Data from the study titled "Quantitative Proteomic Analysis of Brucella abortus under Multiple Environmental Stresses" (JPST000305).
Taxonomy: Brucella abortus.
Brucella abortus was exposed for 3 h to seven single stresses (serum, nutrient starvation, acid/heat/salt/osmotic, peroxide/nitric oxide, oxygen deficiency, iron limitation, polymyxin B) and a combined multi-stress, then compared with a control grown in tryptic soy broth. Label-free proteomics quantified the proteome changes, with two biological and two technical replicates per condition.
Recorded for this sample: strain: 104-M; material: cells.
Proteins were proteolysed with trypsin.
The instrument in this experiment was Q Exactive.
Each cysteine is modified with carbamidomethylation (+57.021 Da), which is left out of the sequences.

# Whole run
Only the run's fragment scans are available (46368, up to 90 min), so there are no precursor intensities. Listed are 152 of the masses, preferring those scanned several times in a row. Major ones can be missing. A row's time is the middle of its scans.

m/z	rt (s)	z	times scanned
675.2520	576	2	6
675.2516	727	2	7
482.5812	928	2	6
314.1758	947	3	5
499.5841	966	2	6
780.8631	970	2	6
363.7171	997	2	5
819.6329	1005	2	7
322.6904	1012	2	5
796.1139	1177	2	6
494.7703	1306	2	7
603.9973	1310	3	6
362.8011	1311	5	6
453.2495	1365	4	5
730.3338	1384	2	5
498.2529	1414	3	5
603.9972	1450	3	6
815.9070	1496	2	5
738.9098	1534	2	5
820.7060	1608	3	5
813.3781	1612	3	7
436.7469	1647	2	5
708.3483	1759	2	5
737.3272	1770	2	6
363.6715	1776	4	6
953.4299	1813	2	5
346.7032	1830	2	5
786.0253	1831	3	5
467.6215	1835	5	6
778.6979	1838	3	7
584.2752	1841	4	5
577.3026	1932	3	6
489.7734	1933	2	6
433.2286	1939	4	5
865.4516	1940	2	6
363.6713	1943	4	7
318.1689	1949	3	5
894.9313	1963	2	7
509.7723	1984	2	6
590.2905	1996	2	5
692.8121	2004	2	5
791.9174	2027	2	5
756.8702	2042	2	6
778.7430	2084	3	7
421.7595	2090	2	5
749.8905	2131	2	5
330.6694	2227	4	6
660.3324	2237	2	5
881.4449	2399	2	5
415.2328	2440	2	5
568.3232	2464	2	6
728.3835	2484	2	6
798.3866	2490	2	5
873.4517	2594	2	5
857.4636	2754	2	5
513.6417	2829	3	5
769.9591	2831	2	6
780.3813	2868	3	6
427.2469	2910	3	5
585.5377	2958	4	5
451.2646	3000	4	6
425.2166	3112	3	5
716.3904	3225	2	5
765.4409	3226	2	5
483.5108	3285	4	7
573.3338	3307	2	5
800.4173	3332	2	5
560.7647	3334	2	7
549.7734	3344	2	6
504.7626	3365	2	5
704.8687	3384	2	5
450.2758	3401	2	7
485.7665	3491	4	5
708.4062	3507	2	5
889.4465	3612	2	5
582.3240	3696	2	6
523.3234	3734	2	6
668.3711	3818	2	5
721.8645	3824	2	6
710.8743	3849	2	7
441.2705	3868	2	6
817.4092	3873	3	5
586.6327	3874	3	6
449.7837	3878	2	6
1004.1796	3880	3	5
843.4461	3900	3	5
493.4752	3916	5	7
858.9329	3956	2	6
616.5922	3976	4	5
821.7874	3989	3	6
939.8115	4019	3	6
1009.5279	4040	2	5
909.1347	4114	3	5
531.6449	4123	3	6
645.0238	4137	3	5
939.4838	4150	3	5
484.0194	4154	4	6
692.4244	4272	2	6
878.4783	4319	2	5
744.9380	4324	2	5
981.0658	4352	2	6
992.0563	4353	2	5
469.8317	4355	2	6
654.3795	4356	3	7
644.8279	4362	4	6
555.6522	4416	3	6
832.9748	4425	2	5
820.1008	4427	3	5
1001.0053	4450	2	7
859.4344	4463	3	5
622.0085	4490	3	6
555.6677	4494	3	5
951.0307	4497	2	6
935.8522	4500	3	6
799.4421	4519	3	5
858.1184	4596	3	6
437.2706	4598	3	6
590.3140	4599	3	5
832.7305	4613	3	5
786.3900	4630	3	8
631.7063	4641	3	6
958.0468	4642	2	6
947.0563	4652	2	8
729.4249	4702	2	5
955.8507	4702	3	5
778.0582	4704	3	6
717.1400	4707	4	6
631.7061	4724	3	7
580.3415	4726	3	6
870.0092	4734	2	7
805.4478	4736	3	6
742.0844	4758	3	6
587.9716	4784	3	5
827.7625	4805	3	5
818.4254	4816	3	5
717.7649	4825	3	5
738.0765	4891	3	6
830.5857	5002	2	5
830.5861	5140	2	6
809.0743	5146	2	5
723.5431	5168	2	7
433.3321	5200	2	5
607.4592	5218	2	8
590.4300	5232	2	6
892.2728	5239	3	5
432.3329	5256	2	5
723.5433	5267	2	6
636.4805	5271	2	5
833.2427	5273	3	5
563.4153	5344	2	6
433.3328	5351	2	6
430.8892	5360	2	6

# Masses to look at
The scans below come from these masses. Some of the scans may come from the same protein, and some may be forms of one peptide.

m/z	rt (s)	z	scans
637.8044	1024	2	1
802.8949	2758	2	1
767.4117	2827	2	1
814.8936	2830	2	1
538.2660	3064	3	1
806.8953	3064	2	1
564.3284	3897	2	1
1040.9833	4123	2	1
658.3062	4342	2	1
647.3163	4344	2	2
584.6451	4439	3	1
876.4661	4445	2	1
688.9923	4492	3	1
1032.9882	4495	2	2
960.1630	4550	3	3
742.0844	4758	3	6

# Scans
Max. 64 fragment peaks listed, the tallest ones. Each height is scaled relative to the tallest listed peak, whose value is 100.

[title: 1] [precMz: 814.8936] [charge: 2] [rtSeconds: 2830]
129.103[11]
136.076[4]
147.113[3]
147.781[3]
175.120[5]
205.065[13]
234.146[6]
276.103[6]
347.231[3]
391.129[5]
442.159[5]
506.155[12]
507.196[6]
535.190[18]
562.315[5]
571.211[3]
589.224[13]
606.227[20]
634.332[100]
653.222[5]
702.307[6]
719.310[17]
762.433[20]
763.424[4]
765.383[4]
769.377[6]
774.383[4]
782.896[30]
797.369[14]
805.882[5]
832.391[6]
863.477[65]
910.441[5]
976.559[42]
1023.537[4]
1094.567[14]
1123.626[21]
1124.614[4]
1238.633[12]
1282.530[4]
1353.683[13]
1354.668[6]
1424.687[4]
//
Putative peptide: M[+15.9949]GADDFITKPFSQR
Match confidence: almost certain
From: Flagellar transcriptional regulator FtcR (bvrR, Q57AG9)
Peak identities: 175.120 = y1; 634.332 = y5; 762.433 = y6; 863.477 = y7; 976.559 = y8; 1123.626 = y9; 562.315 = y9(2+); 1353.683 = y11; 205.065 = b2; 276.103 = b3; 391.129 = b4; 506.155 = b5; 653.222 = b6; 442.159 = b5-CH4SO; 589.224 = b6-CH4SO; 702.307 = b7-CH4SO; 782.896 = parent-CH4SO(2+); 805.882 = parent-H2O(2+)

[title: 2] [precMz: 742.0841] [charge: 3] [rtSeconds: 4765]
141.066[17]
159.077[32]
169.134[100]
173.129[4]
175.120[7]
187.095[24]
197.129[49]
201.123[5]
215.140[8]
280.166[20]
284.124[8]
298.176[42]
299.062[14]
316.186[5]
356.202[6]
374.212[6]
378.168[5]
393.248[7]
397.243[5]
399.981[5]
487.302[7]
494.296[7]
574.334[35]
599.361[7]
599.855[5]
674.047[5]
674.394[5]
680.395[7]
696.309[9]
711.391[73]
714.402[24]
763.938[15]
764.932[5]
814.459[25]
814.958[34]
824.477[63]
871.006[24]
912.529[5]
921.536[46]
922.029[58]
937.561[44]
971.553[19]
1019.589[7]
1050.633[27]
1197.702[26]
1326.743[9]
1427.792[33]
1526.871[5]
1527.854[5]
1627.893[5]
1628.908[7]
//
Putative peptide: GEPVTLTVTEFLILHSLAQR
Match confidence: almost certain
From: Flagellar transcriptional regulator FtcR (bvrR, Q57AG9)
Peak identities: 175.120 = y1; 374.212 = y3; 487.302 = y4; 574.334 = y5; 711.391 = y6; 356.202 = y6(2+); 824.477 = y7; 937.561 = y8; 1050.633 = y9; 1197.702 = y10; 599.361 = y10(2+); 1326.743 = y11; 1427.792 = y12; 714.402 = y12(2+); 1526.871 = y13; 763.938 = y13(2+); 1627.893 = y14; 814.459 = y14(2+); 871.006 = y15(2+); 921.536 = y16(2+); 1019.589 = y18(2+); 284.124 = b3; 912.529 = y16-H2O(2+); 159.077 = a2; 169.134 = int(PV-CO); 173.129 = int(VT-CO); 197.129 = int(PV); 201.123 = int(VT); 215.140 = int(TL); 280.166 = int(PVT-H2O); 298.176 = int(PVT); 316.186 = int(TLT); 378.168 = int(TEF); 814.958 = y14(2+)+i; 1628.908 = y14+i

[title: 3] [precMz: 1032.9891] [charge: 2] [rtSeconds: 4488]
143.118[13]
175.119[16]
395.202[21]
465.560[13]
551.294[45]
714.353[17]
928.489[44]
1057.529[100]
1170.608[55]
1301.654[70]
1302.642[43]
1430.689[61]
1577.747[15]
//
Putative peptide: AVDDSFEMIETLYGVGYR
Match confidence: almost certain
From: Flagellar transcriptional regulator FtcR (bvrR, Q57AG9)
Peak identities: 175.119 = y1; 395.202 = y3; 551.294 = y5; 714.353 = y6; 928.489 = y8; 1057.529 = y9; 1170.608 = y10; 1301.654 = y11; 1430.689 = y12; 1577.747 = y13; 143.118 = a2

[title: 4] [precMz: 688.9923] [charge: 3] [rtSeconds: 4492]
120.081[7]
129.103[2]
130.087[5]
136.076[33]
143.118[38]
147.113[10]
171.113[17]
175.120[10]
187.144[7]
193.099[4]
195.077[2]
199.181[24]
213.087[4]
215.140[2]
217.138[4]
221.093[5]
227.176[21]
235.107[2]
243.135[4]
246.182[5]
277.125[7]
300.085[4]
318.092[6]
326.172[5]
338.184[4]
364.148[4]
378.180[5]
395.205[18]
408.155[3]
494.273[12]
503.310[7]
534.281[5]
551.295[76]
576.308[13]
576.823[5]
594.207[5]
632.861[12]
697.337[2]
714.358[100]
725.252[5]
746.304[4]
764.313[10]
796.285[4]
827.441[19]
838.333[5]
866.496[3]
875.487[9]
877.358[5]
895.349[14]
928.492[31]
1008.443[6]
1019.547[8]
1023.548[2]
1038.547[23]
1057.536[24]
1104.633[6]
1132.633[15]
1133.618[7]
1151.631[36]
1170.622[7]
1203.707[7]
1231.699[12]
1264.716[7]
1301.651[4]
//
The same neutral mass as scan 3, in a different charge state and at about the same time. Recurring here: that scan's y1, y3, y5, y6, y8, y9, y10 and y11.
Putative peptide: AVDDSFEMIETLYGVGYR
Match confidence: almost certain
From: Flagellar transcriptional regulator FtcR (bvrR, Q57AG9)
Peak identities: 175.120 = y1; 338.184 = y2; 395.205 = y3; 494.273 = y4; 551.295 = y5; 714.358 = y6; 827.441 = y7; 928.492 = y8; 1057.536 = y9; 1170.622 = y10; 1301.651 = y11; 171.113 = b2; 764.313 = b7; 895.349 = b8; 1008.443 = b9; 378.180 = y3-NH3; 697.337 = y6-NH3; 746.304 = b7-H2O; 143.118 = a2; 187.144 = int(TL-CO); 193.099 = int(YG-CO); 215.140 = int(TL); 221.093 = int(YG); 235.107 = int(SF); 243.135 = int(IE); 300.085 = int(DDS-H2O); 318.092 = int(DDS); 120.081 = F immonium; 136.076 = Y immonium

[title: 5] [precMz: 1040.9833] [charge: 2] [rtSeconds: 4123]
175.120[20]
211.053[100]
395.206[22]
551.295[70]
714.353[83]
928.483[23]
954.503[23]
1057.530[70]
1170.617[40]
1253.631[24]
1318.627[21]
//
Compared with scan 3, this peptide measures about 15.99 Da heavier. The peaks in common include scan 3's y1, y3, y5, y6, y8, y9 and y10.
Putative peptide: AVDDSFEM[+15.9949]IETLYGVGYR
Match confidence: highly likely
From: Flagellar transcriptional regulator FtcR (bvrR, Q57AG9)
Peak identities: 175.120 = y1; 395.206 = y3; 551.295 = y5; 714.353 = y6; 928.483 = y8; 1057.530 = y9; 1170.617 = y10

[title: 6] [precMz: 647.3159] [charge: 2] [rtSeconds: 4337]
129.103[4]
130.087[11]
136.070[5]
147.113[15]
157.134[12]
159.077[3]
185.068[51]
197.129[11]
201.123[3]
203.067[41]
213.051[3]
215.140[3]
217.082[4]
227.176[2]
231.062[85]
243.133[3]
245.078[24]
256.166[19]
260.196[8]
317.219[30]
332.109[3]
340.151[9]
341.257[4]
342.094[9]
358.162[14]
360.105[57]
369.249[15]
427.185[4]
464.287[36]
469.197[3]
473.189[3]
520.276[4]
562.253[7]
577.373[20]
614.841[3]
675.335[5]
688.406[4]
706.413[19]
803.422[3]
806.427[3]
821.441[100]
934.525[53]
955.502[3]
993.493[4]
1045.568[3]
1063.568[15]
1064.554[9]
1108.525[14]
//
Putative peptide: DDEIDELFGLK
Match confidence: almost certain
From: Flagellar transcriptional regulator FtcR (bvrR, Q57AG9)
Peak identities: 147.113 = y1; 260.196 = y2; 317.219 = y3; 464.287 = y4; 577.373 = y5; 706.413 = y6; 821.441 = y7; 934.525 = y8; 1063.568 = y9; 231.062 = b2; 360.105 = b3; 473.189 = b4; 129.103 = y1-H2O; 130.087 = y1-NH3; 688.406 = y6-H2O; 213.051 = b2-H2O; 342.094 = b3-H2O; 203.067 = a2; 332.109 = a3; 215.140 = int(EI-CO); 217.082 = int(DE-CO); 243.133 = int(EI); 245.078 = int(DE); 340.151 = int(DEI-H2O); 358.162 = int(DEI)

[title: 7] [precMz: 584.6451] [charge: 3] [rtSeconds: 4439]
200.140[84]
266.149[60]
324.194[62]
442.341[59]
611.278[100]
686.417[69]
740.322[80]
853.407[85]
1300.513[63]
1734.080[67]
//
Putative peptide: NILTSVSIALESEGYR
Match confidence: about even
From: Flagellar transcriptional regulator FtcR (bvrR, Q57AG9), if the peptide is right
Peak identities: 611.278 = y5; 740.322 = y6; 853.407 = y7; 324.194 = b3-NH3; 200.140 = a2

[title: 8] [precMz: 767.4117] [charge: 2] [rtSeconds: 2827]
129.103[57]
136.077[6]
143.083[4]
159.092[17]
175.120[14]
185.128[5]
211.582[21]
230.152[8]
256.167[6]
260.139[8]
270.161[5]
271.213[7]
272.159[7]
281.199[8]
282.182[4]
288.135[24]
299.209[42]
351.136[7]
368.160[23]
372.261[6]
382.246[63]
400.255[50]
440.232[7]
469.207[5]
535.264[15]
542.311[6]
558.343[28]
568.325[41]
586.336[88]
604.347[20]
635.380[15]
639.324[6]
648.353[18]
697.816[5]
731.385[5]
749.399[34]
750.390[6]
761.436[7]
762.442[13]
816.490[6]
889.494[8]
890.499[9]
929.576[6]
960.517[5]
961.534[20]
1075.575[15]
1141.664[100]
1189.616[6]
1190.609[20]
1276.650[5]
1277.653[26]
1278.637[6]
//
Putative peptide: unassigned

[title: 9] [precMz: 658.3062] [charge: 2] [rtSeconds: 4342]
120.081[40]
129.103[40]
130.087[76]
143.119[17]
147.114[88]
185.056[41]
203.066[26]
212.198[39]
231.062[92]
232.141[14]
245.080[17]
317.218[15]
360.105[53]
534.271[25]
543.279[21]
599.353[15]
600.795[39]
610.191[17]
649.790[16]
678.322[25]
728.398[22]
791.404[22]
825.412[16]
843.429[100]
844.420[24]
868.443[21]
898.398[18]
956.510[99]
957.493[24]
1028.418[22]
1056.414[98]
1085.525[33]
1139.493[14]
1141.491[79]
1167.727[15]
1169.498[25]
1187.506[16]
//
Relative to scan 6, this peptide measures about 21.98 Da heavier. Recurring here: scan 6's b2, b3, y1 and y3. Moved by the same mass: scan 6's y6 to 728.398, y7 to 843.429, y8 to 956.510.
Putative peptide: DDEIDELFGLK with a sodium ion in place of a proton (+21.982 Da) (unlocalised)
Match confidence: highly likely
From: Flagellar transcriptional regulator FtcR (bvrR, Q57AG9)
Peak identities: 147.114 = y1; 317.218 = y3; 728.398 = y6; 843.429 = y7; 956.510 = y8; 543.279 = y9(2+); 600.795 = y10(2+); 231.062 = b2; 360.105 = b3; 1056.414 = b9; 1169.498 = b10; 129.103 = y1-H2O; 130.087 = y1-NH3; 825.412 = y7-H2O; 534.271 = y9-H2O(2+); 203.066 = a2; 1028.418 = a9; 649.790 = parent-NH3(2+); 245.080 = int(DE); 120.081 = F immonium

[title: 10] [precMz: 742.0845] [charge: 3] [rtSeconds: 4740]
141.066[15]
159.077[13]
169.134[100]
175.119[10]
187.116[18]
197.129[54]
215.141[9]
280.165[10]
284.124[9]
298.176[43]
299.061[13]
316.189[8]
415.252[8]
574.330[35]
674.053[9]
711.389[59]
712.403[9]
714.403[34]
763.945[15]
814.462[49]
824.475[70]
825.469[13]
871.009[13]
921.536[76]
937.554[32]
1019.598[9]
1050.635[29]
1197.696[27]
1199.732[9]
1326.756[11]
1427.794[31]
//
The same precursor as scan 2 and at about the same time. Recurring here: scan 2's y11, y12, y12(2+), y13(2+), y14(2+), y15(2+), y16(2+) and y18(2+).
Putative peptide: GEPVTLTVTEFLILHSLAQR
Match confidence: almost certain
From: Flagellar transcriptional regulator FtcR (bvrR, Q57AG9)
Peak identities: 175.119 = y1; 574.330 = y5; 711.389 = y6; 824.475 = y7; 937.554 = y8; 1050.635 = y9; 1197.696 = y10; 1326.756 = y11; 1427.794 = y12; 714.403 = y12(2+); 763.945 = y13(2+); 814.462 = y14(2+); 871.009 = y15(2+); 921.536 = y16(2+); 1019.598 = y18(2+); 284.124 = b3; 159.077 = a2; 169.134 = int(PV-CO); 197.129 = int(PV); 215.141 = int(TL); 280.165 = int(PVT-H2O); 298.176 = int(PVT); 316.189 = int(TLT); 415.252 = int(VTLT)

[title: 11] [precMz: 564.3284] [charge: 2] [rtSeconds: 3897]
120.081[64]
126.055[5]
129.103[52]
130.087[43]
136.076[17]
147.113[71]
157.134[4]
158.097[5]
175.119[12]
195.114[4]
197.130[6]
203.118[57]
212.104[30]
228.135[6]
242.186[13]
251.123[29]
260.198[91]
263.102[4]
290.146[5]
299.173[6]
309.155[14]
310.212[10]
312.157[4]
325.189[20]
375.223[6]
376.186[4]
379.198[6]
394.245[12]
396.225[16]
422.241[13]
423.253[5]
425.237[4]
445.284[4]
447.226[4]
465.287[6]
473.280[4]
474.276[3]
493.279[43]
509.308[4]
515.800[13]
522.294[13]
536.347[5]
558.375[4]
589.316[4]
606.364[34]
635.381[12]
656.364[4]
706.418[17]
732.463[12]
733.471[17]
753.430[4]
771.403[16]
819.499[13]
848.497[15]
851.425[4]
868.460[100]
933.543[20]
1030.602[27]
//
Putative peptide: PPNLAIFDIK
Match confidence: almost certain
From: Flagellar transcriptional regulator FtcR (bvrR, Q57AG9)
Peak identities: 147.113 = y1; 260.198 = y2; 375.223 = y3; 522.294 = y4; 635.381 = y5; 706.418 = y6; 819.499 = y7; 933.543 = y8; 1030.602 = y9; 515.800 = y9(2+); 195.114 = b2; 309.155 = b3; 422.241 = b4; 493.279 = b5; 606.364 = b6; 753.430 = b7; 868.460 = b8; 129.103 = y1-H2O; 130.087 = y1-NH3; 242.186 = y2-H2O; 851.425 = b8-NH3; 394.245 = a4; 465.287 = a5; 212.104 = int(PN); 228.135 = int(NL); 263.102 = int(FD); 299.173 = int(NLA); 325.189 = int(PNL); 376.186 = int(IFD); 396.225 = int(PNLA); 445.284 = int(LAIF); 447.226 = int(AIFD); 509.308 = int(PNLAI); 120.081 = F immonium

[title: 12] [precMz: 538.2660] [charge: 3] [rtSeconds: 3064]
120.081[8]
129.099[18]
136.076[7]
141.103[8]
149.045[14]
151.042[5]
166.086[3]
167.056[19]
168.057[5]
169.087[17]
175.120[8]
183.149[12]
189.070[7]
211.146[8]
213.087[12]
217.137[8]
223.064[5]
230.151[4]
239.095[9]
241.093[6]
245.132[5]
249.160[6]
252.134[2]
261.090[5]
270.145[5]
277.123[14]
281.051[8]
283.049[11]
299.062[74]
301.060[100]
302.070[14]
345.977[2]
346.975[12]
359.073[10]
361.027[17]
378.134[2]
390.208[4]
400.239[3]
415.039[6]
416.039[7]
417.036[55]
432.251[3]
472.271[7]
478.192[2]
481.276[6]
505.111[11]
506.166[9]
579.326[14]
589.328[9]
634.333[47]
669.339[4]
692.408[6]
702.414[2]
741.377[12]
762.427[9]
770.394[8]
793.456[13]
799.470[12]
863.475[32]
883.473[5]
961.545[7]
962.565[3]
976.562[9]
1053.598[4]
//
Against scan 1, this peptide measures about 16.00 Da lighter. Recurring here: scan 1's y1, y5, y6, y7 and y8. Shifted by that mass: that scan's b2 to 189.070.
Putative peptide: MGADDFITKPFSQR
Match confidence: almost certain
From: Flagellar transcriptional regulator FtcR (bvrR, Q57AG9)
Peak identities: 175.120 = y1; 390.208 = y3; 634.333 = y5; 762.427 = y6; 863.475 = y7; 976.562 = y8; 741.377 = y13(2+); 189.070 = b2; 120.081 = F immonium

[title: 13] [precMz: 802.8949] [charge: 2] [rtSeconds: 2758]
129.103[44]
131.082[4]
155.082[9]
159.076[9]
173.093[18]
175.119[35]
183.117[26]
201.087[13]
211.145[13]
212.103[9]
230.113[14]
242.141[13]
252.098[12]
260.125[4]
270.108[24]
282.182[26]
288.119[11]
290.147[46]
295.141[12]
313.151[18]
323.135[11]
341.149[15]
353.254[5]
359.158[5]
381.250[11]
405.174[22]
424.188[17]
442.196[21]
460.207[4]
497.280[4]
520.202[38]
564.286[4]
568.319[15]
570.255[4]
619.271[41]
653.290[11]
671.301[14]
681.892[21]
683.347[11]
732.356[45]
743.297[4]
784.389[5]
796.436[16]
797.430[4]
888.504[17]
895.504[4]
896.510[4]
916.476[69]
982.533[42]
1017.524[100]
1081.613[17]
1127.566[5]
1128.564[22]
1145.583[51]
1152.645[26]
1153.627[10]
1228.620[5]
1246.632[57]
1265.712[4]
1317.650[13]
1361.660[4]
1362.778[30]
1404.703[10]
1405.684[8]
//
Putative peptide: EASATQTIALVDDDR
Match confidence: almost certain
From: Flagellar transcriptional regulator FtcR (bvrR, Q57AG9)
Peak identities: 175.119 = y1; 290.147 = y2; 405.174 = y3; 520.202 = y4; 619.271 = y5; 732.356 = y6; 916.476 = y8; 1017.524 = y9; 1145.583 = y10; 1246.632 = y11; 1404.703 = y13; 201.087 = b2; 288.119 = b3; 359.158 = b4; 460.207 = b5; 1127.566 = y10-H2O; 1128.564 = y10-NH3; 564.286 = y10-H2O(2+); 1228.620 = y11-H2O; 270.108 = b3-H2O; 341.149 = b4-H2O; 442.196 = b5-H2O; 570.255 = b6-H2O; 671.301 = b7-H2O; 784.389 = b8-H2O; 173.093 = a2; 260.125 = a3; 131.082 = int(AS-CO); 159.076 = int(AS); 212.103 = int(TQ-H2O); 230.113 = int(TQ)
Probable co-eluting peptide: LKPLAVSVLDAGGHVK/2 at m/z 802.48, with 568.319 = y6; 683.347 = y7; 796.436 = y8; 895.504 = y9; 982.533 = y10; 1152.645 = y12; 1362.778 = y14

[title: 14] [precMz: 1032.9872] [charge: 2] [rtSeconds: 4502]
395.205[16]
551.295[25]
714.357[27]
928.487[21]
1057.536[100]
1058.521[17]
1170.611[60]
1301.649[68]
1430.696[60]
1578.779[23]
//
Same precursor as scan 3 and at about the same time. Recurring here: scan 3's y3, y5, y6, y8, y9, y10, y11 and y12.
Putative peptide: AVDDSFEMIETLYGVGYR
Match confidence: highly likely
From: Flagellar transcriptional regulator FtcR (bvrR, Q57AG9)
Peak identities: 395.205 = y3; 551.295 = y5; 714.357 = y6; 928.487 = y8; 1057.536 = y9; 1170.611 = y10; 1301.649 = y11; 1430.696 = y12

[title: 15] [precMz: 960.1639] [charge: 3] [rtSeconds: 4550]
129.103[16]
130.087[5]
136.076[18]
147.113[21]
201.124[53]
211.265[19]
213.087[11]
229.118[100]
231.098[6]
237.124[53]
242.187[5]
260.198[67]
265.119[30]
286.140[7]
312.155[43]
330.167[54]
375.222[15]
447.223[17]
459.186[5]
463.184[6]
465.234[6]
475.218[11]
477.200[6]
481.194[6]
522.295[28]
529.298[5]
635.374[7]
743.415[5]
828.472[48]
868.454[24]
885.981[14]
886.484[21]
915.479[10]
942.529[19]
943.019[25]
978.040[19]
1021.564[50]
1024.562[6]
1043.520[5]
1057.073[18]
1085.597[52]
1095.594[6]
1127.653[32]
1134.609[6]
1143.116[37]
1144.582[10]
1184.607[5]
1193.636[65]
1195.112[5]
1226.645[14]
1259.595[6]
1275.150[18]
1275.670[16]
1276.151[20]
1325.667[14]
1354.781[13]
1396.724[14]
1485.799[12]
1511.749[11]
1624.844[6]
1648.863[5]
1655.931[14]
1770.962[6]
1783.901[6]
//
Relative to scan 11, the neutral mass is about 1750.83 Da heavier. Recurring here: scan 11's y1, y2, y3, y4 and y5.
Putative peptide: VETYTDGASALDGLMARPPNLAIFDIK
Match confidence: almost certain
From: Flagellar transcriptional regulator FtcR (bvrR, Q57AG9)
Peak identities: 147.113 = y1; 260.198 = y2; 375.222 = y3; 522.295 = y4; 635.374 = y5; 1127.653 = y10; 1354.781 = y12; 1485.799 = y13; 743.415 = y13(2+); 1655.931 = y15; 828.472 = y15(2+); 1770.962 = y16; 885.981 = y16(2+); 942.529 = y17(2+); 978.040 = y18(2+); 1021.564 = y19(2+); 1057.073 = y20(2+); 1085.597 = y21(2+); 1143.116 = y22(2+); 1193.636 = y23(2+); 1275.150 = y24(2+); 1325.667 = y25(2+); 229.118 = b2; 330.167 = b3; 129.103 = y1-H2O; 130.087 = y1-NH3; 242.187 = y2-H2O; 1134.609 = y22-NH3(2+); 1184.607 = y23-H2O(2+); 312.155 = b3-H2O; 475.218 = b4-H2O; 201.124 = a2; 213.087 = int(ET-H2O); 231.098 = int(ET); 237.124 = int(TY-CO); 265.119 = int(TY); 286.140 = int(LDG); 447.223 = int(AIFD); 481.194 = int(TYTD); 136.076 = Y immonium; 886.484 = y16(2+)+i

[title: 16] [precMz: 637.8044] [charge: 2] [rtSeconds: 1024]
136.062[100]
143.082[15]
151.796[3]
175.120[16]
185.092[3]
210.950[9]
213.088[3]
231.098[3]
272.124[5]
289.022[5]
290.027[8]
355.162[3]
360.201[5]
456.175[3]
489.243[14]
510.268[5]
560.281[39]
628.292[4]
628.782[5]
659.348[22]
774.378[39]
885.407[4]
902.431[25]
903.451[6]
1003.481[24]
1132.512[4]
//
Putative peptide: unidentified

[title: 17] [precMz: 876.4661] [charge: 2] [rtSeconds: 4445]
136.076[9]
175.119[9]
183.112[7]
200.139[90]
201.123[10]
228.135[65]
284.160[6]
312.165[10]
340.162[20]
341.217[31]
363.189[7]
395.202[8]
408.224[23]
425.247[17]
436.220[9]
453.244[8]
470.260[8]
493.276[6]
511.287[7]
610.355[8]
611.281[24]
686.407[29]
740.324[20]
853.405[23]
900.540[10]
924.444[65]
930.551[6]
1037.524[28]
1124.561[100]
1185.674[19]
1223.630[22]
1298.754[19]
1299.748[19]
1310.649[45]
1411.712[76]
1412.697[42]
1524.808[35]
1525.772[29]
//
Putative peptide: NILTSVSIALESEGYR
Match confidence: almost certain
From: Flagellar transcriptional regulator FtcR (bvrR, Q57AG9)
Peak identities: 175.119 = y1; 395.202 = y3; 611.281 = y5; 740.324 = y6; 853.405 = y7; 924.444 = y8; 1037.524 = y9; 1124.561 = y10; 1223.630 = y11; 1310.649 = y12; 1411.712 = y13; 1524.808 = y14; 228.135 = b2; 341.217 = b3; 425.247 = b4-NH3; 511.287 = b5-H2O; 610.355 = b6-H2O; 200.139 = a2; 183.112 = int(SI-H2O); 201.123 = int(SI); 136.076 = Y immonium

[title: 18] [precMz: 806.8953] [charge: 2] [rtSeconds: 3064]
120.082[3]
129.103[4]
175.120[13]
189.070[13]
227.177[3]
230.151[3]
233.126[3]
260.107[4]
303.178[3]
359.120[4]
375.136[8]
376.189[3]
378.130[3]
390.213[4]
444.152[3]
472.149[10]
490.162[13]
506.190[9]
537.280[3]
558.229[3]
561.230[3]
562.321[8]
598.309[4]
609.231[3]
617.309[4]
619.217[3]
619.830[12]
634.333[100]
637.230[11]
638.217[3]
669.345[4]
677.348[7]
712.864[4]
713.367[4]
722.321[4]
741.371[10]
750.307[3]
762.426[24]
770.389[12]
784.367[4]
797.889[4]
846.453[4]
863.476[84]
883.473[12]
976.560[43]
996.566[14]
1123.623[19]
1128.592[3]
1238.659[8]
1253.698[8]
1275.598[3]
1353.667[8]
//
The same neutral mass as scan 12, at another charge and at about the same time. Recurring here: that scan's b2, y1, y3, y5, y6, y7, y8 and y13(2+).
Putative peptide: MGADDFITKPFSQR
Match confidence: almost certain
From: Flagellar transcriptional regulator FtcR (bvrR, Q57AG9)
Peak identities: 175.120 = y1; 303.178 = y2; 390.213 = y3; 537.280 = y4; 634.333 = y5; 762.426 = y6; 863.476 = y7; 976.560 = y8; 1123.623 = y9; 562.321 = y9(2+); 1238.659 = y10; 619.830 = y10(2+); 1353.667 = y11; 677.348 = y11(2+); 712.864 = y12(2+); 741.371 = y13(2+); 189.070 = b2; 260.107 = b3; 375.136 = b4; 490.162 = b5; 637.230 = b6; 750.307 = b7; 617.309 = y5-NH3; 846.453 = y7-NH3; 472.149 = b5-H2O; 619.217 = b6-H2O; 609.231 = a6; 722.321 = a7; 797.889 = parent-H2O(2+); 230.151 = int(TK); 359.120 = int(GADD); 376.189 = int(DFI); 378.130 = int(DDF); 120.082 = F immonium; 713.367 = y12(2+)+i

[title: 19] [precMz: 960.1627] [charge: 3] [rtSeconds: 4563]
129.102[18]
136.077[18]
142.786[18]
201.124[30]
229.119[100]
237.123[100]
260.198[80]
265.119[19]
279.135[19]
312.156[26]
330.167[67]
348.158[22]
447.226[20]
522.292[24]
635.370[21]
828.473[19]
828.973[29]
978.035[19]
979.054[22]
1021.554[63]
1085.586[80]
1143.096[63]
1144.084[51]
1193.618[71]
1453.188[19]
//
Same precursor as scan 15 and at about the same time. The peaks in common include scan 15's y4, y5, y15(2+), y18(2+), y19(2+), y21(2+), y22(2+) and y23(2+).
Putative peptide: VETYTDGASALDGLMARPPNLAIFDIK
Match confidence: highly likely
From: Flagellar transcriptional regulator FtcR (bvrR, Q57AG9)
Peak identities: 260.198 = y2; 522.292 = y4; 635.370 = y5; 828.473 = y15(2+); 978.035 = y18(2+); 1021.554 = y19(2+); 1085.586 = y21(2+); 1143.096 = y22(2+); 1193.618 = y23(2+); 229.119 = b2; 330.167 = b3; 129.102 = y1-H2O; 312.156 = b3-H2O; 201.124 = a2; 237.123 = int(TY-CO); 265.119 = int(TY); 447.226 = int(AIFD); 136.077 = Y immonium; 828.973 = y15(2+)+i

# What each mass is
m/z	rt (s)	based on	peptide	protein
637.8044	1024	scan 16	unlabelled	-
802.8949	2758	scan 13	EASATQTIALVDDDR	bvrR
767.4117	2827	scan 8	unlabelled	-
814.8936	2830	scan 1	M[+15.9949]GADDFITKPFSQR	bvrR
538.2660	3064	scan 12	MGADDFITKPFSQR	bvrR
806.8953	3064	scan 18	MGADDFITKPFSQR	bvrR
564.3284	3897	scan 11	PPNLAIFDIK	bvrR
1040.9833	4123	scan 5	AVDDSFEM[+15.9949]IETLYGVGYR	bvrR
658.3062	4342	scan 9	DDEIDELFGLK with a sodium ion in place of a proton (+21.982 Da); the site is not settled	bvrR
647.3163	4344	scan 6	DDEIDELFGLK	bvrR
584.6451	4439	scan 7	NILTSVSIALESEGYR (uncertain)	bvrR, if the peptide is right
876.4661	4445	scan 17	NILTSVSIALESEGYR	bvrR
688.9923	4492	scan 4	AVDDSFEMIETLYGVGYR	bvrR
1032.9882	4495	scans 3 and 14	AVDDSFEMIETLYGVGYR	bvrR
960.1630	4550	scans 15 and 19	VETYTDGASALDGLMARPPNLAIFDIK	bvrR
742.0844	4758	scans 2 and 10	GEPVTLTVTEFLILHSLAQR	bvrR

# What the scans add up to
- Scans 1, 2, 3, 4, 5, 6, 9, 10, 11, 12, 13, 14, 15, 17, 18 and 19: 8 peptides of Flagellar transcriptional regulator FtcR (bvrR, Q57AG9). These scans cover residues 3-60, 88-112, 160-179 and 218-235 of its 239 residues. Scan 7 may belong here too.